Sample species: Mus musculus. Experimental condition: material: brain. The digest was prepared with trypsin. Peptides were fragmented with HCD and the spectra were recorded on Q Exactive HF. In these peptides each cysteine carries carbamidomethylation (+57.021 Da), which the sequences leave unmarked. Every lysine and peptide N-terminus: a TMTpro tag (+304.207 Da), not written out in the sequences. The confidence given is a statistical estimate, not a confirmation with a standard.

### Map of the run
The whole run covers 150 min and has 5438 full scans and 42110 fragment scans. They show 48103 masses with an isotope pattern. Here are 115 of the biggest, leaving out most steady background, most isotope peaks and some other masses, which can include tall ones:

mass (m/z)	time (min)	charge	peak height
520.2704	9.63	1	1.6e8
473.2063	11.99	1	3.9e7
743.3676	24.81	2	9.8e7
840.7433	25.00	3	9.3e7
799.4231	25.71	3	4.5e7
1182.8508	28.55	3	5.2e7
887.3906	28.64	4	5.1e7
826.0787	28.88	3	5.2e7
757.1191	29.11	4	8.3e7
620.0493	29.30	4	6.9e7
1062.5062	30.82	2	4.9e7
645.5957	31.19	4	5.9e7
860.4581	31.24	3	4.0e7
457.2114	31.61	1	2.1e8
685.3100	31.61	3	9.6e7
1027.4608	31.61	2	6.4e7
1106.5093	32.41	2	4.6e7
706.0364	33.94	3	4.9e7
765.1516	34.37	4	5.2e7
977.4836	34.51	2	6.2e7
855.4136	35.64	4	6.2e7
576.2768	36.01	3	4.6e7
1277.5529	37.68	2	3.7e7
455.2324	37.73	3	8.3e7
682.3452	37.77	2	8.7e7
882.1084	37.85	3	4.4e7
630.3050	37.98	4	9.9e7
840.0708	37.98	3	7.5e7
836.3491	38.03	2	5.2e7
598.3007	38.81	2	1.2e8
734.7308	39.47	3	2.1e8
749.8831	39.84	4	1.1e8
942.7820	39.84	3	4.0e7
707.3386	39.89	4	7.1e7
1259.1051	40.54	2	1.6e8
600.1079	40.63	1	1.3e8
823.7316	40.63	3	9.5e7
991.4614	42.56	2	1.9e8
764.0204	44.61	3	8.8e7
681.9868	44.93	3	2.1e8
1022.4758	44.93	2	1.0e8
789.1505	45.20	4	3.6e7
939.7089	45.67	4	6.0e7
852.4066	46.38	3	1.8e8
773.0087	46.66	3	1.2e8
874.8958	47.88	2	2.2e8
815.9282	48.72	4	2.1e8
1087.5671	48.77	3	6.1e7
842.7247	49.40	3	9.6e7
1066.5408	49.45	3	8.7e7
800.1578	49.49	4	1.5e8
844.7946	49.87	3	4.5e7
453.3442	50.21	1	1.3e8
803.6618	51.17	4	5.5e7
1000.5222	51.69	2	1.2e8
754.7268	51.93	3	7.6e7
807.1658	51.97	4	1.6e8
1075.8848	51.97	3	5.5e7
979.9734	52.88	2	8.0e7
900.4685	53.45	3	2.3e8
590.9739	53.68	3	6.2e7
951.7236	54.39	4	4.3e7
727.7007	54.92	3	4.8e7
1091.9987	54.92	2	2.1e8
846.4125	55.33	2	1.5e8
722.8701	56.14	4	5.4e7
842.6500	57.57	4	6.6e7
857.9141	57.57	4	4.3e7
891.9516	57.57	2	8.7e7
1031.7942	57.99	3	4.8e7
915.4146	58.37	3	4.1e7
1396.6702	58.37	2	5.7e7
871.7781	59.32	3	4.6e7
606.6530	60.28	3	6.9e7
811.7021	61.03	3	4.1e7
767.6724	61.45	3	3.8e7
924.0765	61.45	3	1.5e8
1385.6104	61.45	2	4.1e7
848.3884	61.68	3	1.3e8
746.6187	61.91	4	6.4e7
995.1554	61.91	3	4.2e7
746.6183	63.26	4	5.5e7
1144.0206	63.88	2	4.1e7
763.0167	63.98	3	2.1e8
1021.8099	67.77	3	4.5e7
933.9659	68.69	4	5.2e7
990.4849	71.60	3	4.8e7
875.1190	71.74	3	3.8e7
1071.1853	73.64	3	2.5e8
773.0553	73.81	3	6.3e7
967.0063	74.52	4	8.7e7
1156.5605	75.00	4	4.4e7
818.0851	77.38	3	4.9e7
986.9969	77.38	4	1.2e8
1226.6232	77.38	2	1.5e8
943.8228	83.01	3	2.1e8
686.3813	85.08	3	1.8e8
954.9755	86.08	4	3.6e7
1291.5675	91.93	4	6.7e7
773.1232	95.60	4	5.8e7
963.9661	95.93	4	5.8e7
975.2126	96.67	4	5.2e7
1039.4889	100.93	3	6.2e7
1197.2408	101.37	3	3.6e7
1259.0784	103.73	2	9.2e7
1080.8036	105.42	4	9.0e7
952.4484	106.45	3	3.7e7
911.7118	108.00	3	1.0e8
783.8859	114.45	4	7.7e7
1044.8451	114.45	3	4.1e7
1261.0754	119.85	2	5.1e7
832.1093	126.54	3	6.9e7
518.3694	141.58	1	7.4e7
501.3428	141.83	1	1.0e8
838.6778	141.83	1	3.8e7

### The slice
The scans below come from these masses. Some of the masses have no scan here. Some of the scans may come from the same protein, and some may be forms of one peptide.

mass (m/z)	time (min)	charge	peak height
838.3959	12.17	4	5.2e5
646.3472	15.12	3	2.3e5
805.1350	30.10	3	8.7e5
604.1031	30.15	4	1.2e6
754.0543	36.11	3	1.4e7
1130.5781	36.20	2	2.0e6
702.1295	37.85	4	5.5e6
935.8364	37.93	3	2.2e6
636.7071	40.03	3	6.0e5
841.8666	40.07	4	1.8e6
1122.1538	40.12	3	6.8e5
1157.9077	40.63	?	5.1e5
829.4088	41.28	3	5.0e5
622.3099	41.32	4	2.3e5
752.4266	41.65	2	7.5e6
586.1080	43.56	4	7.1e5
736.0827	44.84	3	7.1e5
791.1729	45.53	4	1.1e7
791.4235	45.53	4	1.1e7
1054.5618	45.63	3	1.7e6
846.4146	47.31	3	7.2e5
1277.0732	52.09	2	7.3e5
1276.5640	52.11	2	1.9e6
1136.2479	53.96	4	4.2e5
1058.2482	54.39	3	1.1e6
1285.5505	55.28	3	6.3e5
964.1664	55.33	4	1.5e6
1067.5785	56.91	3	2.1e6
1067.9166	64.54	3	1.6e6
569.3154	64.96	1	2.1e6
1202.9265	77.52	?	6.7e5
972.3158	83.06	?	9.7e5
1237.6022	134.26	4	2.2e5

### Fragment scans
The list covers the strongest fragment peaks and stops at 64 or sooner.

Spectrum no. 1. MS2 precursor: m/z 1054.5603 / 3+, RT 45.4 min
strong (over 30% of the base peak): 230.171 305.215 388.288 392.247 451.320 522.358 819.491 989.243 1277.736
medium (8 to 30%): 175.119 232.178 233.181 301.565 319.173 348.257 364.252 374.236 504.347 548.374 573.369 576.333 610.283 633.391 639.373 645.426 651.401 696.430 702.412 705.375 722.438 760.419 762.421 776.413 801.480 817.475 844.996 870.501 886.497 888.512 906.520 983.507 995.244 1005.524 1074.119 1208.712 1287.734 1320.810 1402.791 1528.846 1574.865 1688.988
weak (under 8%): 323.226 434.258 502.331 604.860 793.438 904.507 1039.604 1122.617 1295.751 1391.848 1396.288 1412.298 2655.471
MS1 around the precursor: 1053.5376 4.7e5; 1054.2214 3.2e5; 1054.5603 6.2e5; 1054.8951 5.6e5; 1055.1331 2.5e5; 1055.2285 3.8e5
Possible peptides:
- SPSEAKS[+79.9663]PAEAKS[+79.9663]PAEAK [99%]
Source protein: Neurofilament heavy polypeptide (Nefh, P19246)
Annotation: [(305.215, "whole tag"), (364.252, "a1"), (392.247, "b1"), (451.320, "y1"), (504.347, "y2-H2O"), (522.358, "y2"), (576.333, "b3"), (604.860, "b6++"), (633.391, "y3-H2O"), (639.373, "b7-H3PO4++"), (651.401, "y3"), (696.430, "y8-H3PO4++"), (705.375, "b4"), (722.438, "y4"), (776.413, "b5"), (801.480, "y5-H2O"), (817.475, "int PSEAK"), (819.491, "y5"), (844.996, "y11-H3PO4++"), (888.512, "y6-H3PO4"), (1039.604, "b12-H3PO4++"), (1208.712, "b6"), (1277.736, "b7-H3PO4"), (1320.810, "y7-H3PO4"), (1391.848, "y8-H3PO4"), (1574.865, "b10-H3PO4"), (1688.988, "y11-H3PO4")]

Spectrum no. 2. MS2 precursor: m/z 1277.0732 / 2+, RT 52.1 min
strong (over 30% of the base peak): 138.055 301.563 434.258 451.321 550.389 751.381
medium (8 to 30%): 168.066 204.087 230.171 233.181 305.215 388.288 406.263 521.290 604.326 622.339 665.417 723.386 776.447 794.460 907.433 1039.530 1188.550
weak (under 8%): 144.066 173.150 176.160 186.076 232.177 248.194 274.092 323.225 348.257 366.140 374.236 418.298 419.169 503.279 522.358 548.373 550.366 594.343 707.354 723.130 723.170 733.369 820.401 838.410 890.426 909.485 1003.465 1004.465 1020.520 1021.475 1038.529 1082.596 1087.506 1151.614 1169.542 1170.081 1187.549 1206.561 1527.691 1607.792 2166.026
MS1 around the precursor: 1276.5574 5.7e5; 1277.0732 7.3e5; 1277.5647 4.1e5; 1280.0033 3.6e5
Possible peptides:
- ESTESS[+79.9663]NT[+79.9663]TIEDEDVK selected as M+1 [45%]
- ESTESS[+79.9663]NTT[+79.9663]IEDEDVK selected as M+1 [40%]
- ESTESSNT[+79.9663]T[+79.9663]IEDEDVK selected as M+1 [10%]
Positional isomers that this scan does not fully resolve.
Source protein: Isoform 4 of Calcium/calmodulin-dependent protein kinase type II subunit delta (Camk2d, Q6PHZ2-5) (or a close relative)
Annotation for the first candidate: [(305.215, "whole tag"), (406.263, "a1"), (434.258, "b1"), (451.321, "y1"), (503.279, "b2-H2O"), (521.290, "b2"), (550.389, "y2"), (594.343, "a3"), (604.326, "b3-H2O"), (622.339, "b3"), (665.417, "y3"), (723.386, "a4"), (733.369, "b4-H2O"), (751.381, "b4"), (776.447, "y4-H2O"), (794.460, "y4"), (820.401, "b5-H2O"), (838.410, "b5"), (907.433, "b6-H3PO4"), (909.485, "y5"), (1020.520, "y6-H2O"), (1021.475, "b7-H3PO4"), (1038.529, "y6"), (1039.530, "y6 13C"), (1151.614, "y7")]

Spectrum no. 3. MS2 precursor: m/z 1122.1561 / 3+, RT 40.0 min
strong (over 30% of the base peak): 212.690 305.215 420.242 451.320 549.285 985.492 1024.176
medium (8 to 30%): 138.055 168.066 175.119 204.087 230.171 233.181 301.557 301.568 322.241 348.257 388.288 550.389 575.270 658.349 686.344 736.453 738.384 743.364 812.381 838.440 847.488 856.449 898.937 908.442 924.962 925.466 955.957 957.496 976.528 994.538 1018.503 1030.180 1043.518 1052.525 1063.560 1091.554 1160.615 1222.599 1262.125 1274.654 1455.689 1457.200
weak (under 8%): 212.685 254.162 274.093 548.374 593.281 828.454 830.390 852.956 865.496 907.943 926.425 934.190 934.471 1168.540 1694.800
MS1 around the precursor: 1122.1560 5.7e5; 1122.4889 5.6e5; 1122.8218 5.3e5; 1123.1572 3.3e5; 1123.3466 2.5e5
Possible peptides:
- DEHGLEPAS[+79.9663]PRHS[+79.9663]DNPS[+79.9663]EEGEVK [95%]
Source protein: Chromodomain-helicase-DNA-binding protein 2 (Chd2, E9PZM4)
Annotation: [(254.162, "int PR"), (305.215, "whole tag"), (420.242, "b1"), (451.320, "y1"), (549.285, "b2"), (550.389, "y2"), (658.349, "a3"), (686.344, "b3"), (736.453, "y4"), (738.384, "b11-H3PO4++"), (743.364, "b4"), (828.454, "a5"), (838.440, "b5-H2O"), (847.488, "y5-H2O"), (856.449, "b5"), (865.496, "y5"), (957.496, "a6"), (976.528, "y6-H2O"), (985.492, "b6"), (994.538, "y6"), (1063.560, "y7-H3PO4"), (1160.615, "y8-H3PO4"), (1222.599, "b9-H3PO4"), (1274.654, "y9-H3PO4")]

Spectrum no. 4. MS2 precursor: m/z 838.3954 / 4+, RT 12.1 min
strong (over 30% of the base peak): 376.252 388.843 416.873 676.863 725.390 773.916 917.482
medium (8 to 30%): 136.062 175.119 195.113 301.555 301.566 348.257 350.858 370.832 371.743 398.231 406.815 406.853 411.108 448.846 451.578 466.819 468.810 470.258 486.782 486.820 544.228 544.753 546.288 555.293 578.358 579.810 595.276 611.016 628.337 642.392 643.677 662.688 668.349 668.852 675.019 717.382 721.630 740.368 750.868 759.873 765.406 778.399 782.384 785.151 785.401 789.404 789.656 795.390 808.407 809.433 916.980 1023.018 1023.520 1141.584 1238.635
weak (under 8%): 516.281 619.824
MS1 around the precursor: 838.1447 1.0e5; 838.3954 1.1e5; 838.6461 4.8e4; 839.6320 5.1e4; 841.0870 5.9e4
Possible peptides:
- QRS[+79.9663]HSGTS[+79.9663]PDNTAPPPPPPRPQPSHSR selected as M+1 [65%]
- QRSHS[+79.9663]GTS[+79.9663]PDNTAPPPPPPRPQPSHSR selected as M+1 [10%]
- QRS[+79.9663]HSGT[+79.9663]SPDNTAPPPPPPRPQPSHSR selected as M+1 [10%]
Positional isomers that this scan does not fully resolve.
Source protein: RalBP1-associated Eps domain-containing protein 1 (Reps1, O54916)
Annotation for the first candidate: [(175.119, "y1"), (398.231, "b4-H3PO4++"), (451.578, "y12+++"), (470.258, "b6-H3PO4++"), (516.281, "y14+++"), (579.810, "y10++"), (619.824, "y11-NH3++"), (628.337, "y11++"), (668.349, "y12-NH3++"), (668.852, "y12-NH3++ 13C"), (676.863, "y12++"), (725.390, "y13++"), (765.406, "y14-NH3++"), (773.916, "y14++"), (808.407, "y7"), (809.433, "y15++"), (916.980, "y17++"), (917.482, "y17++ 13C"), (1023.018, "y19++"), (1023.520, "y19++ 13C"), (1141.584, "y10-NH3"), (1238.635, "y11-NH3")]

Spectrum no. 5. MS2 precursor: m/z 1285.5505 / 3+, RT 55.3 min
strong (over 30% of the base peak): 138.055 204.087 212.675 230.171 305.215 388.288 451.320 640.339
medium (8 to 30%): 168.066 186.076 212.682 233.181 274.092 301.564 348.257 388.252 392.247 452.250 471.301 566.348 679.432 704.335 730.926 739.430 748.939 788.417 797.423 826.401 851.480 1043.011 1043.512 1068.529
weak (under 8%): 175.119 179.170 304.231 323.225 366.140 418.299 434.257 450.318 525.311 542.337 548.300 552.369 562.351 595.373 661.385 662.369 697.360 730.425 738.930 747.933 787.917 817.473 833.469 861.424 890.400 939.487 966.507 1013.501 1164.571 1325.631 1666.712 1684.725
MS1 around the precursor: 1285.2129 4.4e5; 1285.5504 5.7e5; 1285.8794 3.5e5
Possible peptides:
- M[+15.9949]HDGELEQEEDDEKS[+79.9663]DS[+79.9663]EDGDLDK selected as M+1 [85%]
Source protein: Midasin (Mdn1, A2ANY6)
Annotation: [(305.215, "whole tag"), (451.320, "y1"), (452.250, "b1"), (525.311, "b2-CH4SO"), (566.348, "y2"), (640.339, "b3-CH4SO"), (679.432, "y3"), (697.360, "b4-CH4SO"), (704.335, "b3"), (826.401, "b5-CH4SO"), (833.469, "y5-H2O"), (851.480, "y5"), (890.400, "b5"), (939.487, "b6-CH4SO"), (966.507, "y6"), (1068.529, "b7-CH4SO"), (1164.571, "y8-H3PO4"), (1325.631, "b9-CH4SO"), (1684.725, "b12-CH4SO")]

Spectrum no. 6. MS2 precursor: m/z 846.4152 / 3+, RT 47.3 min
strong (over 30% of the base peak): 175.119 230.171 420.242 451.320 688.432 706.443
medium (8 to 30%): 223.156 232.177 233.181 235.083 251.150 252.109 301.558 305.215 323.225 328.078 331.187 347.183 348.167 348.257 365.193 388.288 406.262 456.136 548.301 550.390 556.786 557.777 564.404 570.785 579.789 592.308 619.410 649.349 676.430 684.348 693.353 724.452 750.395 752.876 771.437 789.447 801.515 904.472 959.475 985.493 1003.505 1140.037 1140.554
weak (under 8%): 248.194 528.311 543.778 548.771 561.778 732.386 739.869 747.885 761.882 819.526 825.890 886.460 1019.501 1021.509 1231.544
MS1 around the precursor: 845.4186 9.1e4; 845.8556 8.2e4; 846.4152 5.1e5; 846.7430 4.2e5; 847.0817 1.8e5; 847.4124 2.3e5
Possible peptides:
- DQTTS[+79.9663]TTHINHISS[+79.9663]VK [35%]
- DQTTSTT[+79.9663]HINHISS[+79.9663]VK [30%]
- DQTTST[+79.9663]THINHISS[+79.9663]VK [25%]
Positional isomers that this scan does not fully resolve.
Source protein: Protein FAM171B (Fam171b, Q14CH0)
Annotation for the first candidate: [(305.215, "whole tag"), (365.193, "int HIN"), (420.242, "b1"), (451.320, "y1"), (548.301, "b2"), (550.390, "y2"), (579.789, "b8-H3PO4++"), (619.410, "y3-H3PO4"), (649.349, "b3"), (693.353, "b10-H3PO4++"), (706.443, "y4-H3PO4"), (732.386, "b4-H2O"), (750.395, "b4"), (761.882, "b11-H3PO4++"), (819.526, "y5-H3PO4"), (1021.509, "b7-H3PO4")]

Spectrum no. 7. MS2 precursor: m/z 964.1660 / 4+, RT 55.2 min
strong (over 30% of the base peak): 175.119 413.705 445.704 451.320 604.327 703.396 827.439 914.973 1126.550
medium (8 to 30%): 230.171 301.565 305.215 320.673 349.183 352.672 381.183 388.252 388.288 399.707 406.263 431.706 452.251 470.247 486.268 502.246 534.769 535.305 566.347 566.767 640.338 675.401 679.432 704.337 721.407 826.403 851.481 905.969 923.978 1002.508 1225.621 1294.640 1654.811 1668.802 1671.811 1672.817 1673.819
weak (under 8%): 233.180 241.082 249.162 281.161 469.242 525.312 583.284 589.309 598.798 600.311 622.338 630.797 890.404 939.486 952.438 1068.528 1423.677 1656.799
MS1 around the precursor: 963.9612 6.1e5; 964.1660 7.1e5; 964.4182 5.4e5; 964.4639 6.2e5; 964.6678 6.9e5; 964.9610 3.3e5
Possible peptides:
- M[+15.9949]HDGELEQEEDDEKS[+79.9663]DS[+79.9663]EDGDLDK [99%]
Source protein: Midasin (Mdn1, A2ANY6)
Annotation: [(305.215, "whole tag"), (352.672, "b3++"), (381.183, "b4++"), (445.704, "b5++"), (451.320, "y1"), (452.251, "b1"), (502.246, "b6++"), (525.312, "b2-CH4SO"), (566.347, "y2"), (566.767, "b7++"), (589.309, "b2"), (630.797, "b8++"), (640.338, "b3-CH4SO"), (679.432, "y3"), (704.337, "b3"), (826.403, "b5-CH4SO"), (851.481, "y5"), (890.404, "b5"), (939.486, "b6-CH4SO"), (1068.528, "b7-CH4SO")]

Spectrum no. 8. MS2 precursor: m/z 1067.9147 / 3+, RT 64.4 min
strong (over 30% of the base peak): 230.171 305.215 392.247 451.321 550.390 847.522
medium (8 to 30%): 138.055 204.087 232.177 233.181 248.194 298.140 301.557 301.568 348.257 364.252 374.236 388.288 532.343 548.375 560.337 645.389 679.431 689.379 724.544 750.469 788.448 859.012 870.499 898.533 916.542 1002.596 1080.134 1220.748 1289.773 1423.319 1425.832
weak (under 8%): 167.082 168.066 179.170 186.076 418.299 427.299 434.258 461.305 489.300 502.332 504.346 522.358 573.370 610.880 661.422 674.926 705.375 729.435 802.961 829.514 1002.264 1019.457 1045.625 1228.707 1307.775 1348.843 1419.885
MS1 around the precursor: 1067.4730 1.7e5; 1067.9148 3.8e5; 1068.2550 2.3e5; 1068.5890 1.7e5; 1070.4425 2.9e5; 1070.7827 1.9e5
Possible peptides:
- SPAEVKS[+79.9663]PAEAKS[+79.9663]PAEVK [99%]
Source protein: Neurofilament heavy polypeptide (Nefh, P19246)
Annotation: [(298.140, "int PAE"), (305.215, "whole tag"), (364.252, "a1"), (392.247, "b1"), (451.321, "y1"), (461.305, "a2"), (489.300, "b2"), (504.346, "int AK"), (532.343, "a3"), (550.390, "y2"), (560.337, "b3"), (610.880, "b6++"), (645.389, "b7-H3PO4++"), (661.422, "y3-H2O"), (674.926, "y7-H3PO4++"), (679.431, "y3"), (689.379, "b4"), (729.435, "b9-H3PO4++"), (750.469, "y4"), (788.448, "b5"), (829.514, "y5-H2O"), (847.522, "y5"), (859.012, "y11-H3PO4++"), (916.542, "y6-H3PO4"), (1045.625, "b12-H3PO4++"), (1220.748, "b6"), (1289.773, "b7-H3PO4"), (1348.843, "y7-H3PO4"), (1419.885, "y8-H3PO4")]

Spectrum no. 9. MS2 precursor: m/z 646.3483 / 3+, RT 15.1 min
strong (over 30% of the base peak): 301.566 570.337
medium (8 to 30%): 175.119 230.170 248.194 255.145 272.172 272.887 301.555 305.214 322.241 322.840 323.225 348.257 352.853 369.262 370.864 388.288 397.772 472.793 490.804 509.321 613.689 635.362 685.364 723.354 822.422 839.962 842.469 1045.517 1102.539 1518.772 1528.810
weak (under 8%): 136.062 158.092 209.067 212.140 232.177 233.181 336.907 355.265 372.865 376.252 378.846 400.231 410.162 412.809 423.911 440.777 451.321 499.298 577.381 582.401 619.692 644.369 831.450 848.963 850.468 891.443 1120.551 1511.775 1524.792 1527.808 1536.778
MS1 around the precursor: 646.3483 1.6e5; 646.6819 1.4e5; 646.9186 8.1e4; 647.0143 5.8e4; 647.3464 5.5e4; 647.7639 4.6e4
Possible peptides:
- KGPGS[+79.9663]HDAVQPR [99%]
Source protein: RalBP1-associated Eps domain-containing protein 1 (Reps1, O54916)
Annotation: [(158.092, "y1-NH3"), (175.119, "y1"), (255.145, "y2-NH3"), (272.172, "y2"), (305.214, "whole tag"), (369.262, "b1++"), (397.772, "b2++"), (400.231, "y3"), (499.298, "y4"), (509.321, "b5-H3PO4++"), (570.337, "y5"), (613.689, "parent-H3PO4+++"), (635.362, "b7-H3PO4++"), (685.364, "y6"), (822.422, "y7"), (891.443, "y8-H3PO4"), (1045.517, "y10-H3PO4"), (1102.539, "y11-H3PO4")]

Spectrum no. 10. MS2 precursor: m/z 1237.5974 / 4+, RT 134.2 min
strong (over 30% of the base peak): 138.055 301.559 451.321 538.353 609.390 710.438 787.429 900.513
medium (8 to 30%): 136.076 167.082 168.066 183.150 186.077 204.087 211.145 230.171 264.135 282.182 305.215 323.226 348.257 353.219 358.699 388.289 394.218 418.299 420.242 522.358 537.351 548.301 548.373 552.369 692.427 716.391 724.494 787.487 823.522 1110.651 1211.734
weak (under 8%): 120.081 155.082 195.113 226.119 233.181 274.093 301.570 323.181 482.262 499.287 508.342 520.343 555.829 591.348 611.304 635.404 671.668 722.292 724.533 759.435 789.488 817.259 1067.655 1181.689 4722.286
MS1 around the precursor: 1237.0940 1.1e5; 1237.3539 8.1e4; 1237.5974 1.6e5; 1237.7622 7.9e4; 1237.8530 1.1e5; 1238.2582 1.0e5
Possible peptides: not identified

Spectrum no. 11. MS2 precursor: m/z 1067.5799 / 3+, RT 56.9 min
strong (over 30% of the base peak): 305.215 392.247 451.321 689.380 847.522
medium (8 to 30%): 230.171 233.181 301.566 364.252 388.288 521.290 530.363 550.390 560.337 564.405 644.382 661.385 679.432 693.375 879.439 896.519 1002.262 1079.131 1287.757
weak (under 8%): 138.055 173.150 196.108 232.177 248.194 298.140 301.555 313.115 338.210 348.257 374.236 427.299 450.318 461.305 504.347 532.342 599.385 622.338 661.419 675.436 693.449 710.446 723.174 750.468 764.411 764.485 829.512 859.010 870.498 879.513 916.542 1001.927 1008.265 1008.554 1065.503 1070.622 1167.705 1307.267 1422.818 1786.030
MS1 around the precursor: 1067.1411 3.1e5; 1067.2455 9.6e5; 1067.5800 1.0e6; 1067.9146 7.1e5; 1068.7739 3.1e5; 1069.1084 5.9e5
Possible peptides:
- SPAEPKS[+79.9663]PAEAKS[+79.9663]PAEVK selected as M+1 [99%]
Source protein: Neurofilament heavy polypeptide (Nefh, P19246)
Annotation: [(298.140, "int PAE"), (305.215, "whole tag"), (364.252, "a1"), (392.247, "b1"), (451.321, "y1"), (461.305, "a2"), (504.347, "int AK"), (530.363, "int PK"), (532.342, "a3"), (550.390, "y2"), (560.337, "b3"), (644.382, "b7-H3PO4++"), (661.385, "a4"), (661.419, "y3-H2O"), (679.432, "y3"), (689.380, "b4"), (693.375, "b7++"), (710.446, "y8-H3PO4++"), (750.468, "y4"), (829.512, "y5-H2O"), (847.522, "y5"), (859.010, "y11-H3PO4++"), (916.542, "y6-H3PO4"), (1287.757, "b7-H3PO4")]

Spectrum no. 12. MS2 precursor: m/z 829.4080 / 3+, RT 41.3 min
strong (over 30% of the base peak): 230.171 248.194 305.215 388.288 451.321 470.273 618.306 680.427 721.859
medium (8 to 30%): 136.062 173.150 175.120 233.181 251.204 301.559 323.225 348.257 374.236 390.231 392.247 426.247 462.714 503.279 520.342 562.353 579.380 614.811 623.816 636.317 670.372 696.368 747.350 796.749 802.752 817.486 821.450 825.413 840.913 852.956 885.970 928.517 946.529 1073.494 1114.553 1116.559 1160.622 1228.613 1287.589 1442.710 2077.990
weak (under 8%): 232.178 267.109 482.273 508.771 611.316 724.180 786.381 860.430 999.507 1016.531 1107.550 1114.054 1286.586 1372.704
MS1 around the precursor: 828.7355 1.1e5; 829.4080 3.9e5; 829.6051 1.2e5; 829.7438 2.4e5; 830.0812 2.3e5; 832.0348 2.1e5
Possible peptides:
- S[+79.9663]EDELRPDVDEHTQK [99%]
Source protein: RalBP1-associated Eps domain-containing protein 1 (Reps1, O54916)
Annotation: [(267.109, "int EH"), (305.215, "whole tag"), (451.321, "y1"), (482.273, "int LRPD"), (503.279, "b2-H3PO4"), (508.771, "b6-H3PO4++"), (562.353, "y2-NH3"), (579.380, "y2"), (614.811, "b8-H3PO4++"), (618.306, "b3-H3PO4"), (680.427, "y3"), (721.859, "b10-H3PO4++"), (747.350, "b4-H3PO4"), (786.381, "b11-H3PO4++"), (796.749, "parent-H3PO4+++"), (817.486, "y4"), (821.450, "y11++"), (860.430, "b5-H3PO4"), (885.970, "y12++"), (928.517, "y5-H2O"), (946.529, "y5"), (1016.531, "b6-H3PO4"), (1160.622, "y7"), (1228.613, "b8-H3PO4"), (1372.704, "y9"), (1442.710, "b10-H3PO4")]

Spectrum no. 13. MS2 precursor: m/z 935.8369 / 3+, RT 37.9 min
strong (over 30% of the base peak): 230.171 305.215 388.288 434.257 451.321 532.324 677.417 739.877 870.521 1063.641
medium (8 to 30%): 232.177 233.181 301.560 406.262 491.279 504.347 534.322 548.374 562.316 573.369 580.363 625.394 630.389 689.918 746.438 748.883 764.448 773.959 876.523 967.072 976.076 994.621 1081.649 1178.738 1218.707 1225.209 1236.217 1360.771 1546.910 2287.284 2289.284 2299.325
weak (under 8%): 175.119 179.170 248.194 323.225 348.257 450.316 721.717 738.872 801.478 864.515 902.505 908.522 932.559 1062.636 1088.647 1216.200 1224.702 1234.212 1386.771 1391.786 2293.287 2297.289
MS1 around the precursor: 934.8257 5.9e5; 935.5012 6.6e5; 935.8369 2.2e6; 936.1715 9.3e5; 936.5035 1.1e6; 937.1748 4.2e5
Possible peptides:
- EGAKS[+79.9663]PAEAKS[+79.9663]PEK [99%]
Source protein: Neurofilament heavy polypeptide (Nefh, P19246)
Annotation: [(305.215, "whole tag"), (406.262, "a1"), (434.257, "b1"), (451.321, "y1"), (491.279, "b2"), (504.347, "int AK"), (532.324, "b5-H3PO4++"), (534.322, "a3"), (562.316, "b3"), (580.363, "y2"), (625.394, "y6-H3PO4++"), (677.417, "y3"), (689.918, "y7-H3PO4++"), (746.438, "y4-H3PO4"), (773.959, "y9-H3PO4++"), (801.478, "int PAEAK"), (932.559, "b10-H3PO4++"), (994.621, "b4"), (1063.641, "b5-H3PO4"), (1178.738, "y5-H3PO4"), (1360.771, "b8-H3PO4"), (1546.910, "y9-H3PO4")]

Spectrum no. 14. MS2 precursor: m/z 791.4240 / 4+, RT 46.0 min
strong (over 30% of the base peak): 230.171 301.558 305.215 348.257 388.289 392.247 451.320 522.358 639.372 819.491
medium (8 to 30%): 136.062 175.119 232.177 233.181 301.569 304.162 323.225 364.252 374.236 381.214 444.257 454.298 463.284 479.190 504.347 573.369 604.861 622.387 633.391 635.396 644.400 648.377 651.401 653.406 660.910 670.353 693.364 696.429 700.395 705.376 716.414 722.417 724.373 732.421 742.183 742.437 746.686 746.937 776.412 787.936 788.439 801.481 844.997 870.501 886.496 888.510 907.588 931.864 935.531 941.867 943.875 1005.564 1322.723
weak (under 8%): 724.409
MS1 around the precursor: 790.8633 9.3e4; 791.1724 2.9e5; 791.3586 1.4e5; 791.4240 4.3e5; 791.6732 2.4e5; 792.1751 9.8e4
Possible peptides:
- SPSEAKS[+79.9663]PAEAKS[+79.9663]PAEAK selected as M+1 [99%]
Source protein: Neurofilament heavy polypeptide (Nefh, P19246)
Annotation: [(305.215, "whole tag"), (364.252, "a1"), (392.247, "b1"), (451.320, "y1"), (504.347, "y2-H2O"), (522.358, "y2"), (604.861, "b6++"), (633.391, "y3-H2O"), (639.372, "b7-H3PO4++"), (651.401, "y3"), (660.910, "y7-H3PO4++"), (693.364, "y17++++"), (696.429, "y8-H3PO4++"), (705.376, "b4"), (776.412, "b5"), (787.936, "b10-H3PO4++"), (788.439, "b10-H3PO4++ 13C"), (801.481, "y5-H2O"), (819.491, "y5"), (844.997, "y11-H3PO4++"), (888.510, "y6-H3PO4")]

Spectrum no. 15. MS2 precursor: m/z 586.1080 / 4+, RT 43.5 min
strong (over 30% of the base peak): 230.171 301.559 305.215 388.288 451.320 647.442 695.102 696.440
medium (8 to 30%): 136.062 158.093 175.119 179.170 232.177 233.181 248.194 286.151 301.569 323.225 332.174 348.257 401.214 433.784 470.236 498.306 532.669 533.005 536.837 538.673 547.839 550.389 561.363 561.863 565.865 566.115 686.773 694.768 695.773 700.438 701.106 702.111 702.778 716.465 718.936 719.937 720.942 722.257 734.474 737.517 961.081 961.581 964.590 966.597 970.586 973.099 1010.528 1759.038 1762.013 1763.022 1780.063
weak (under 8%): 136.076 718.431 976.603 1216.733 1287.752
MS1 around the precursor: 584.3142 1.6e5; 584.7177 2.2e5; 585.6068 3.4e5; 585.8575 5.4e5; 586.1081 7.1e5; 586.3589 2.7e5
Possible peptides:
- KEEVKS[+79.9663]PVK selected as M+1 [99%]
Source protein: Neurofilament heavy polypeptide (Nefh, P19246)
Annotation: [(305.215, "whole tag"), (433.784, "b2++"), (451.320, "y1"), (498.306, "b3++"), (547.839, "b4++"), (550.389, "y2"), (561.363, "parent-H3PO4++++"), (647.442, "y3"), (716.465, "y4-H3PO4"), (737.517, "b1")]

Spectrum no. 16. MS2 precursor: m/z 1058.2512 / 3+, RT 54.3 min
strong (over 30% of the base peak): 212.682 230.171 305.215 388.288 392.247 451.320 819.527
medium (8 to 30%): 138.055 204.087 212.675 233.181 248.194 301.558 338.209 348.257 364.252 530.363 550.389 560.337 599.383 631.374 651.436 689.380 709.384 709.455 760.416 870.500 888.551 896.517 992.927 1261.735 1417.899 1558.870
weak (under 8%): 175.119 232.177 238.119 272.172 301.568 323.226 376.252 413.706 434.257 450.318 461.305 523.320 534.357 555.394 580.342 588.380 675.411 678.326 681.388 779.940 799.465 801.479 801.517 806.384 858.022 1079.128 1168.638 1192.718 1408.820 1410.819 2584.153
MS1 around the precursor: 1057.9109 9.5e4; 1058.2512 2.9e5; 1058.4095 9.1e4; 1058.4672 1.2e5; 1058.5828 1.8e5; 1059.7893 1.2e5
Possible peptides:
- SPAEAKS[+79.9663]PAEPKS[+79.9663]PATVK selected as M+1 [99%]
Source protein: Neurofilament heavy polypeptide (Nefh, P19246)
Annotation: [(305.215, "whole tag"), (364.252, "a1"), (392.247, "b1"), (451.320, "y1"), (461.305, "a2"), (530.363, "int PK"), (550.389, "y2"), (560.337, "b3"), (631.374, "b7-H3PO4++"), (651.436, "y3"), (689.380, "b4"), (709.455, "y8-H3PO4++"), (760.416, "b5"), (779.940, "b10-H3PO4++"), (801.479, "int PAEAK"), (801.517, "y5-H2O"), (819.527, "y5"), (858.022, "y11-H3PO4++"), (888.551, "y6-H3PO4"), (1192.718, "b6"), (1261.735, "b7-H3PO4"), (1417.899, "y8-H3PO4"), (1558.870, "b10-H3PO4")]

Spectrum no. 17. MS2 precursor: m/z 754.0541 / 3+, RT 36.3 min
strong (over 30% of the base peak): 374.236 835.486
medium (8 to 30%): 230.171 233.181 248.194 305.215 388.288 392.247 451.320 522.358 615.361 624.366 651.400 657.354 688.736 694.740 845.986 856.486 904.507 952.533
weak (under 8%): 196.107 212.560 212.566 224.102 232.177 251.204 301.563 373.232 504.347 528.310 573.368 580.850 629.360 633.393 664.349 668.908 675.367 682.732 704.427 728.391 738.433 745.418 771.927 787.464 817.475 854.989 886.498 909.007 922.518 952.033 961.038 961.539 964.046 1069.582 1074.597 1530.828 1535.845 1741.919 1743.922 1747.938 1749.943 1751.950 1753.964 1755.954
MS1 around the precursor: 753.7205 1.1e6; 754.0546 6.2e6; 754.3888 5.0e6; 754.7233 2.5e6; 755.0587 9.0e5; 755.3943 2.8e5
Possible peptides:
- S[+79.9663]PGEAKS[+79.9663]PSEAK [99%]
Source protein: Neurofilament heavy polypeptide (Nefh, P19246)
Annotation: [(305.215, "whole tag"), (451.320, "y1"), (504.347, "y2-H2O"), (522.358, "y2"), (528.310, "b3-H3PO4"), (580.850, "b6-H3PO4++"), (633.393, "y3-H2O"), (651.400, "y3"), (657.354, "b4-H3PO4"), (664.349, "b7-H3PO4++"), (668.908, "y7-H3PO4++"), (704.427, "y8-H3PO4++"), (728.391, "b5-H3PO4"), (738.433, "y4"), (787.464, "int PGEAK"), (817.475, "y5-H2O"), (835.486, "y5"), (845.986, "y11-H3PO4++"), (904.507, "y6-H3PO4")]

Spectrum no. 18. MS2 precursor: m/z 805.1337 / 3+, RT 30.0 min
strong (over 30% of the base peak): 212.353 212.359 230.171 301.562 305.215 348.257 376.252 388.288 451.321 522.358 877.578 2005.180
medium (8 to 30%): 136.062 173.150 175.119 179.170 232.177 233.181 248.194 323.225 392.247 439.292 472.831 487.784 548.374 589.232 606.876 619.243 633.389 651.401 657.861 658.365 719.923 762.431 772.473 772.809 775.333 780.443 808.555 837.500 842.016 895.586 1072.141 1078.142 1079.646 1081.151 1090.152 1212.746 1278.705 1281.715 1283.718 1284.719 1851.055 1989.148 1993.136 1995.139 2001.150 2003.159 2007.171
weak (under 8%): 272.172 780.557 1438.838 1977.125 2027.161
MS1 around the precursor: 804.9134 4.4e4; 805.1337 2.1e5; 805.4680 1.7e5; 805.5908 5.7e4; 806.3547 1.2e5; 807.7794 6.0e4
Possible peptides:
- AKS[+79.9663]PEKEEAK [99%]
Source protein: Neurofilament heavy polypeptide (Nefh, P19246)
Annotation: [(305.215, "whole tag"), (348.257, "a1"), (376.252, "b1"), (439.292, "b3-H3PO4++"), (451.321, "y1"), (522.358, "y2"), (606.876, "y5++"), (633.389, "y3-H2O"), (651.401, "y3"), (719.923, "y7++"), (762.431, "y4-H2O"), (772.473, "parent-H3PO4+++"), (772.809, "parent-H3PO4+++ 13C"), (780.443, "y4"), (780.557, "a2"), (808.555, "b2"), (877.578, "b3-H3PO4"), (1212.746, "y5"), (1438.838, "y7")]

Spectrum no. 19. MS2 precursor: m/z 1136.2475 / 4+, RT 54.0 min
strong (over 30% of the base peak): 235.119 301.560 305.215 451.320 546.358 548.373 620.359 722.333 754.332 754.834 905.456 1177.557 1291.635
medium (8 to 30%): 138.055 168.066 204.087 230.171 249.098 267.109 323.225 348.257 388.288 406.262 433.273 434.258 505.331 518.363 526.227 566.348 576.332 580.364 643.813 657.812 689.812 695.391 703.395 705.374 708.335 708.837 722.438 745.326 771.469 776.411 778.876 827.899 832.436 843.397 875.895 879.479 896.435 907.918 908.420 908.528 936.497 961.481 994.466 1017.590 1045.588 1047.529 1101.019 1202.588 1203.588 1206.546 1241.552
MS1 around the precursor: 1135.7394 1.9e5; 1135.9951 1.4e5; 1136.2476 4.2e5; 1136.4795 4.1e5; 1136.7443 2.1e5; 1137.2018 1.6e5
Possible peptides:
- TVDM[+15.9949]EETDHEIEEPGAGQDEGES[+79.9663]PHEPEEGPSEDK selected as M+2 [85%]
Source protein: Midasin (Mdn1, A2ANY6)
Annotation: [(305.215, "whole tag"), (406.262, "b1"), (451.320, "y1"), (505.331, "b2"), (526.227, "int PGAGQD"), (566.348, "y2"), (620.359, "b3"), (689.812, "b9++"), (695.391, "y3"), (703.395, "b4-CH4SO"), (745.326, "b10-H2O++"), (754.332, "b10++"), (754.834, "b10++ 13C"), (827.899, "y12++"), (832.436, "b5-CH4SO"), (879.479, "y5"), (896.435, "b5"), (936.497, "y6"), (961.481, "b6-CH4SO"), (1047.529, "y7-H2O"), (1177.557, "y8-NH3"), (1241.552, "b8"), (1291.635, "y9")]

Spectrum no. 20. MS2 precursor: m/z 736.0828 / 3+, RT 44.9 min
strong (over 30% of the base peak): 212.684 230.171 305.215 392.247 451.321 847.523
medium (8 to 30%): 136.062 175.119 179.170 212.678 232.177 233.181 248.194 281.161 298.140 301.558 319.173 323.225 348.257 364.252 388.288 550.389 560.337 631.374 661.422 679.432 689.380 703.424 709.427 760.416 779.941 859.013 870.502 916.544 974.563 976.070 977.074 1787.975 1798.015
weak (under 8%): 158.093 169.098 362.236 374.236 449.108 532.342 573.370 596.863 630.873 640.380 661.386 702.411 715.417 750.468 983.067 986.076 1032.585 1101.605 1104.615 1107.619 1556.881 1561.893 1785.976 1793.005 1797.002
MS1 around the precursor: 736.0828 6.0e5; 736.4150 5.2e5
Relative to scan 8, this peptide measures about 995.50 Da lighter. The peaks in common include scan 8's b1, b3, b4, y1, y2, y3, y4 and y5.
Possible peptides:
- SPAEAKS[+79.9663]PAEVK [99%]
Source protein: Neurofilament heavy polypeptide (Nefh, P19246)
Annotation: [(169.098, "int PA"), (298.140, "int PAE"), (305.215, "whole tag"), (364.252, "a1"), (392.247, "b1"), (451.321, "y1"), (532.342, "a3"), (550.389, "y2"), (560.337, "b3"), (596.863, "b6++"), (631.374, "b7-H3PO4++"), (661.386, "a4"), (661.422, "y3-H2O"), (679.432, "y3"), (689.380, "b4"), (703.424, "parent-H3PO4+++"), (715.417, "b9-H3PO4++"), (750.468, "y4"), (760.416, "b5"), (779.941, "b10-H3PO4++"), (847.523, "y5"), (859.013, "y11-H3PO4++"), (916.544, "y6-H3PO4")]

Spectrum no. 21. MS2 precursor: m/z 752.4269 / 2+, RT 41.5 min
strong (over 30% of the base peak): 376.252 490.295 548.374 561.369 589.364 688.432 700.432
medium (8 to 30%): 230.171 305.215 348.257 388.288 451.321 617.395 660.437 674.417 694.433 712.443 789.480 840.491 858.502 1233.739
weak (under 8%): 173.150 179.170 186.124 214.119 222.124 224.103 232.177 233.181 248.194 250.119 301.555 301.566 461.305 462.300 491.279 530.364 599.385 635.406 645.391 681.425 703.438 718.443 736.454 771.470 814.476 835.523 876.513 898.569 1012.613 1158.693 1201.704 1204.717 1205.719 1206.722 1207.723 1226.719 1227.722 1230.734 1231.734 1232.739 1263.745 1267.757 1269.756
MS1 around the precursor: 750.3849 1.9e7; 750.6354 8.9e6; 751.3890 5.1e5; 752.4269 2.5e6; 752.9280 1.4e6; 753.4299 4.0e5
Possible peptides:
- ANVVTS[+79.9663]PK [95%]
Source protein: Isoform 4 of Calcium/calmodulin-dependent protein kinase type II subunit delta (Camk2d, Q6PHZ2-5) (or a close relative)
Annotation: [(186.124, "int NV-CO"), (214.119, "int NV"), (305.215, "whole tag"), (348.257, "a1"), (376.252, "b1"), (451.321, "y1"), (462.300, "a2"), (490.295, "b2"), (530.364, "y2-H2O"), (548.374, "y2"), (561.369, "a3"), (589.364, "b3"), (617.395, "y3-H3PO4"), (660.437, "a4"), (688.432, "b4"), (703.438, "parent-H3PO4++"), (718.443, "y4-H3PO4"), (771.470, "b5-H2O"), (789.480, "b5"), (858.502, "b6-H3PO4")]

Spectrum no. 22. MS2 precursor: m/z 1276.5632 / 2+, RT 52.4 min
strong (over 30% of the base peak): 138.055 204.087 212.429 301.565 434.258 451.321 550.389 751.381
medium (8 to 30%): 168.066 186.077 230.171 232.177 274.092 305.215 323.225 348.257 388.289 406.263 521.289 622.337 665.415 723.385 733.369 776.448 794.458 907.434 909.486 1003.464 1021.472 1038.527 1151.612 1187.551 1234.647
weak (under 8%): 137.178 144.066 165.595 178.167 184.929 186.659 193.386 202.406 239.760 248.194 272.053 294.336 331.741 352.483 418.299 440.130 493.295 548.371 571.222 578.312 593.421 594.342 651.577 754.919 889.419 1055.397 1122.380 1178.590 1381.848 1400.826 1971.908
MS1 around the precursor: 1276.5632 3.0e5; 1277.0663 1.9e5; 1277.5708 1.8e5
Possible peptides:
- ESTES[+79.9663]SNTT[+79.9663]IEDEDVK [40%]
- ESTESS[+79.9663]NTT[+79.9663]IEDEDVK [40%]
- ESTESSNT[+79.9663]T[+79.9663]IEDEDVK [10%]
Positional isomers that this scan does not fully resolve.
Source protein: Isoform 4 of Calcium/calmodulin-dependent protein kinase type II subunit delta (Camk2d, Q6PHZ2-5) (or a close relative)
Annotation for the first candidate: [(305.215, "whole tag"), (406.263, "a1"), (434.258, "b1"), (451.321, "y1"), (493.295, "a2"), (521.289, "b2"), (550.389, "y2"), (594.342, "a3"), (622.337, "b3"), (665.415, "y3"), (723.385, "a4"), (733.369, "b4-H2O"), (751.381, "b4"), (776.448, "y4-H2O"), (794.458, "y4"), (907.434, "b6-H3PO4"), (909.486, "y5"), (1021.472, "b7-H3PO4"), (1038.527, "y6"), (1151.612, "y7"), (1234.647, "y8-H3PO4")]

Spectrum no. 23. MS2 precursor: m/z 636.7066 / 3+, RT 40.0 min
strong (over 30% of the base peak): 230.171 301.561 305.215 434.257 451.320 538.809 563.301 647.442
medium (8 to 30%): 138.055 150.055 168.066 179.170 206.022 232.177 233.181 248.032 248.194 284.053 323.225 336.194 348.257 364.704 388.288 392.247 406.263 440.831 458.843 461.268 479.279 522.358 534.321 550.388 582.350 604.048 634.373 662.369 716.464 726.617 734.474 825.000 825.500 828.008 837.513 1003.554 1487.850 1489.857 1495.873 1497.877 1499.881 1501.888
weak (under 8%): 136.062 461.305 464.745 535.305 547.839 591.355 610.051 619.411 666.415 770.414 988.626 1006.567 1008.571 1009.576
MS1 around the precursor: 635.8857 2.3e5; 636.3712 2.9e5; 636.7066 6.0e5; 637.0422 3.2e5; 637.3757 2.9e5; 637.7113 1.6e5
Possible peptides:
- EEVKS[+79.9663]PVK [99%]
Source protein: Neurofilament heavy polypeptide (Nefh, P19246)
Annotation: [(305.215, "whole tag"), (406.263, "a1"), (434.257, "b1"), (451.320, "y1"), (535.305, "a2"), (547.839, "b4++"), (550.388, "y2"), (563.301, "b2"), (582.350, "b5-H3PO4++"), (604.048, "parent-H3PO4+++"), (634.373, "a3"), (647.442, "y3"), (662.369, "b3"), (716.464, "y4-H3PO4")]

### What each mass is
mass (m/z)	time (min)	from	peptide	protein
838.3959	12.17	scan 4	QRS[+79.9663]HSGTS[+79.9663]PDNTAPPPPPPRPQPSHSR selected as M+1 (site uncertain)	Reps1
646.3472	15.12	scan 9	KGPGS[+79.9663]HDAVQPR	Reps1
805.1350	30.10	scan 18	AKS[+79.9663]PEKEEAK	Nefh
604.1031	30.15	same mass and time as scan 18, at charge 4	AKS[+79.9663]PEKEEAK	Nefh
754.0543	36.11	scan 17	S[+79.9663]PGEAKS[+79.9663]PSEAK	Nefh
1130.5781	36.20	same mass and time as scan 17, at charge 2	S[+79.9663]PGEAKS[+79.9663]PSEAK	Nefh
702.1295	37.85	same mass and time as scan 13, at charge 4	EGAKS[+79.9663]PAEAKS[+79.9663]PEK	Nefh
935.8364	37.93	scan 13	EGAKS[+79.9663]PAEAKS[+79.9663]PEK	Nefh
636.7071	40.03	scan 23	EEVKS[+79.9663]PVK	Nefh
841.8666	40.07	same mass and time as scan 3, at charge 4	DEHGLEPAS[+79.9663]PRHS[+79.9663]DNPS[+79.9663]EEGEVK	Chd2
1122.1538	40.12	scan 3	DEHGLEPAS[+79.9663]PRHS[+79.9663]DNPS[+79.9663]EEGEVK	Chd2
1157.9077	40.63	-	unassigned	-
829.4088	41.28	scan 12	S[+79.9663]EDELRPDVDEHTQK	Reps1
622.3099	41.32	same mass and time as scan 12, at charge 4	S[+79.9663]EDELRPDVDEHTQK	Reps1
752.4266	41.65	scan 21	ANVVTS[+79.9663]PK	Camk2d (or a close relative)
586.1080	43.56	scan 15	KEEVKS[+79.9663]PVK selected as M+1	Nefh
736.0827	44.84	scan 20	SPAEAKS[+79.9663]PAEVK	Nefh
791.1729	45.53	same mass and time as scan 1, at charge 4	SPSEAKS[+79.9663]PAEAKS[+79.9663]PAEAK	Nefh
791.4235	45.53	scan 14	SPSEAKS[+79.9663]PAEAKS[+79.9663]PAEAK selected as M+1	Nefh
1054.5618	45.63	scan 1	SPSEAKS[+79.9663]PAEAKS[+79.9663]PAEAK	Nefh
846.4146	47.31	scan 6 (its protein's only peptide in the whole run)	DQTTS[+79.9663]TTHINHISS[+79.9663]VK (site uncertain)	Fam171b (rests on one peptide)
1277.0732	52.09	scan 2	ESTESS[+79.9663]NT[+79.9663]TIEDEDVK selected as M+1 (site uncertain)	Camk2d (or a close relative)
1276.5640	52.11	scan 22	ESTES[+79.9663]SNTT[+79.9663]IEDEDVK (site uncertain)	Camk2d (or a close relative)
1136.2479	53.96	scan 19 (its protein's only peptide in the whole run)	TVDM[+15.9949]EETDHEIEEPGAGQDEGES[+79.9663]PHEPEEGPSEDK selected as M+2	Mdn1 (rests on one peptide)
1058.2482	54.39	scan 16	SPAEAKS[+79.9663]PAEPKS[+79.9663]PATVK selected as M+1	Nefh
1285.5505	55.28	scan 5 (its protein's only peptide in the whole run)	M[+15.9949]HDGELEQEEDDEKS[+79.9663]DS[+79.9663]EDGDLDK selected as M+1	Mdn1 (rests on one peptide)
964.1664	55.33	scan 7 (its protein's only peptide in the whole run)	M[+15.9949]HDGELEQEEDDEKS[+79.9663]DS[+79.9663]EDGDLDK	Mdn1 (rests on one peptide)
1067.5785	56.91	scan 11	SPAEPKS[+79.9663]PAEAKS[+79.9663]PAEVK selected as M+1	Nefh
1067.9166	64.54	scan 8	SPAEVKS[+79.9663]PAEAKS[+79.9663]PAEVK	Nefh
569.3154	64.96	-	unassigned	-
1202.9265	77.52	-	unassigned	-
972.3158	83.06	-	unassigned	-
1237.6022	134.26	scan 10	unassigned	-

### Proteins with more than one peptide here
- Scans 1, 8, 11, 13, 14, 15, 16, 17, 18, 20 and 23: 10 peptides of Neurofilament heavy polypeptide (Nefh, P19246). These scans cover residues 571-612, 667-678, 685-714, 779-792, 865-874 and 883-891 of its 1090 residues.
- Scans 2, 21 and 22: 2 peptides of Isoform 4 of Calcium/calmodulin-dependent protein kinase type II subunit delta (Camk2d, Q6PHZ2-5). These scans cover residues 333-340 and 363-378 of its 512 residues. Each could also come from a close relative.
- Scans 4, 9 and 12: 3 peptides of RalBP1-associated Eps domain-containing protein 1 (Reps1, O54916). These scans cover residues 141-152, 532-558 and 708-722 of its 795 residues.
- Scans 5, 7 and 19: 2 peptides of Midasin (Mdn1, A2ANY6). These scans cover residues 4733-4756 and 4905-4939 of its 5589 residues.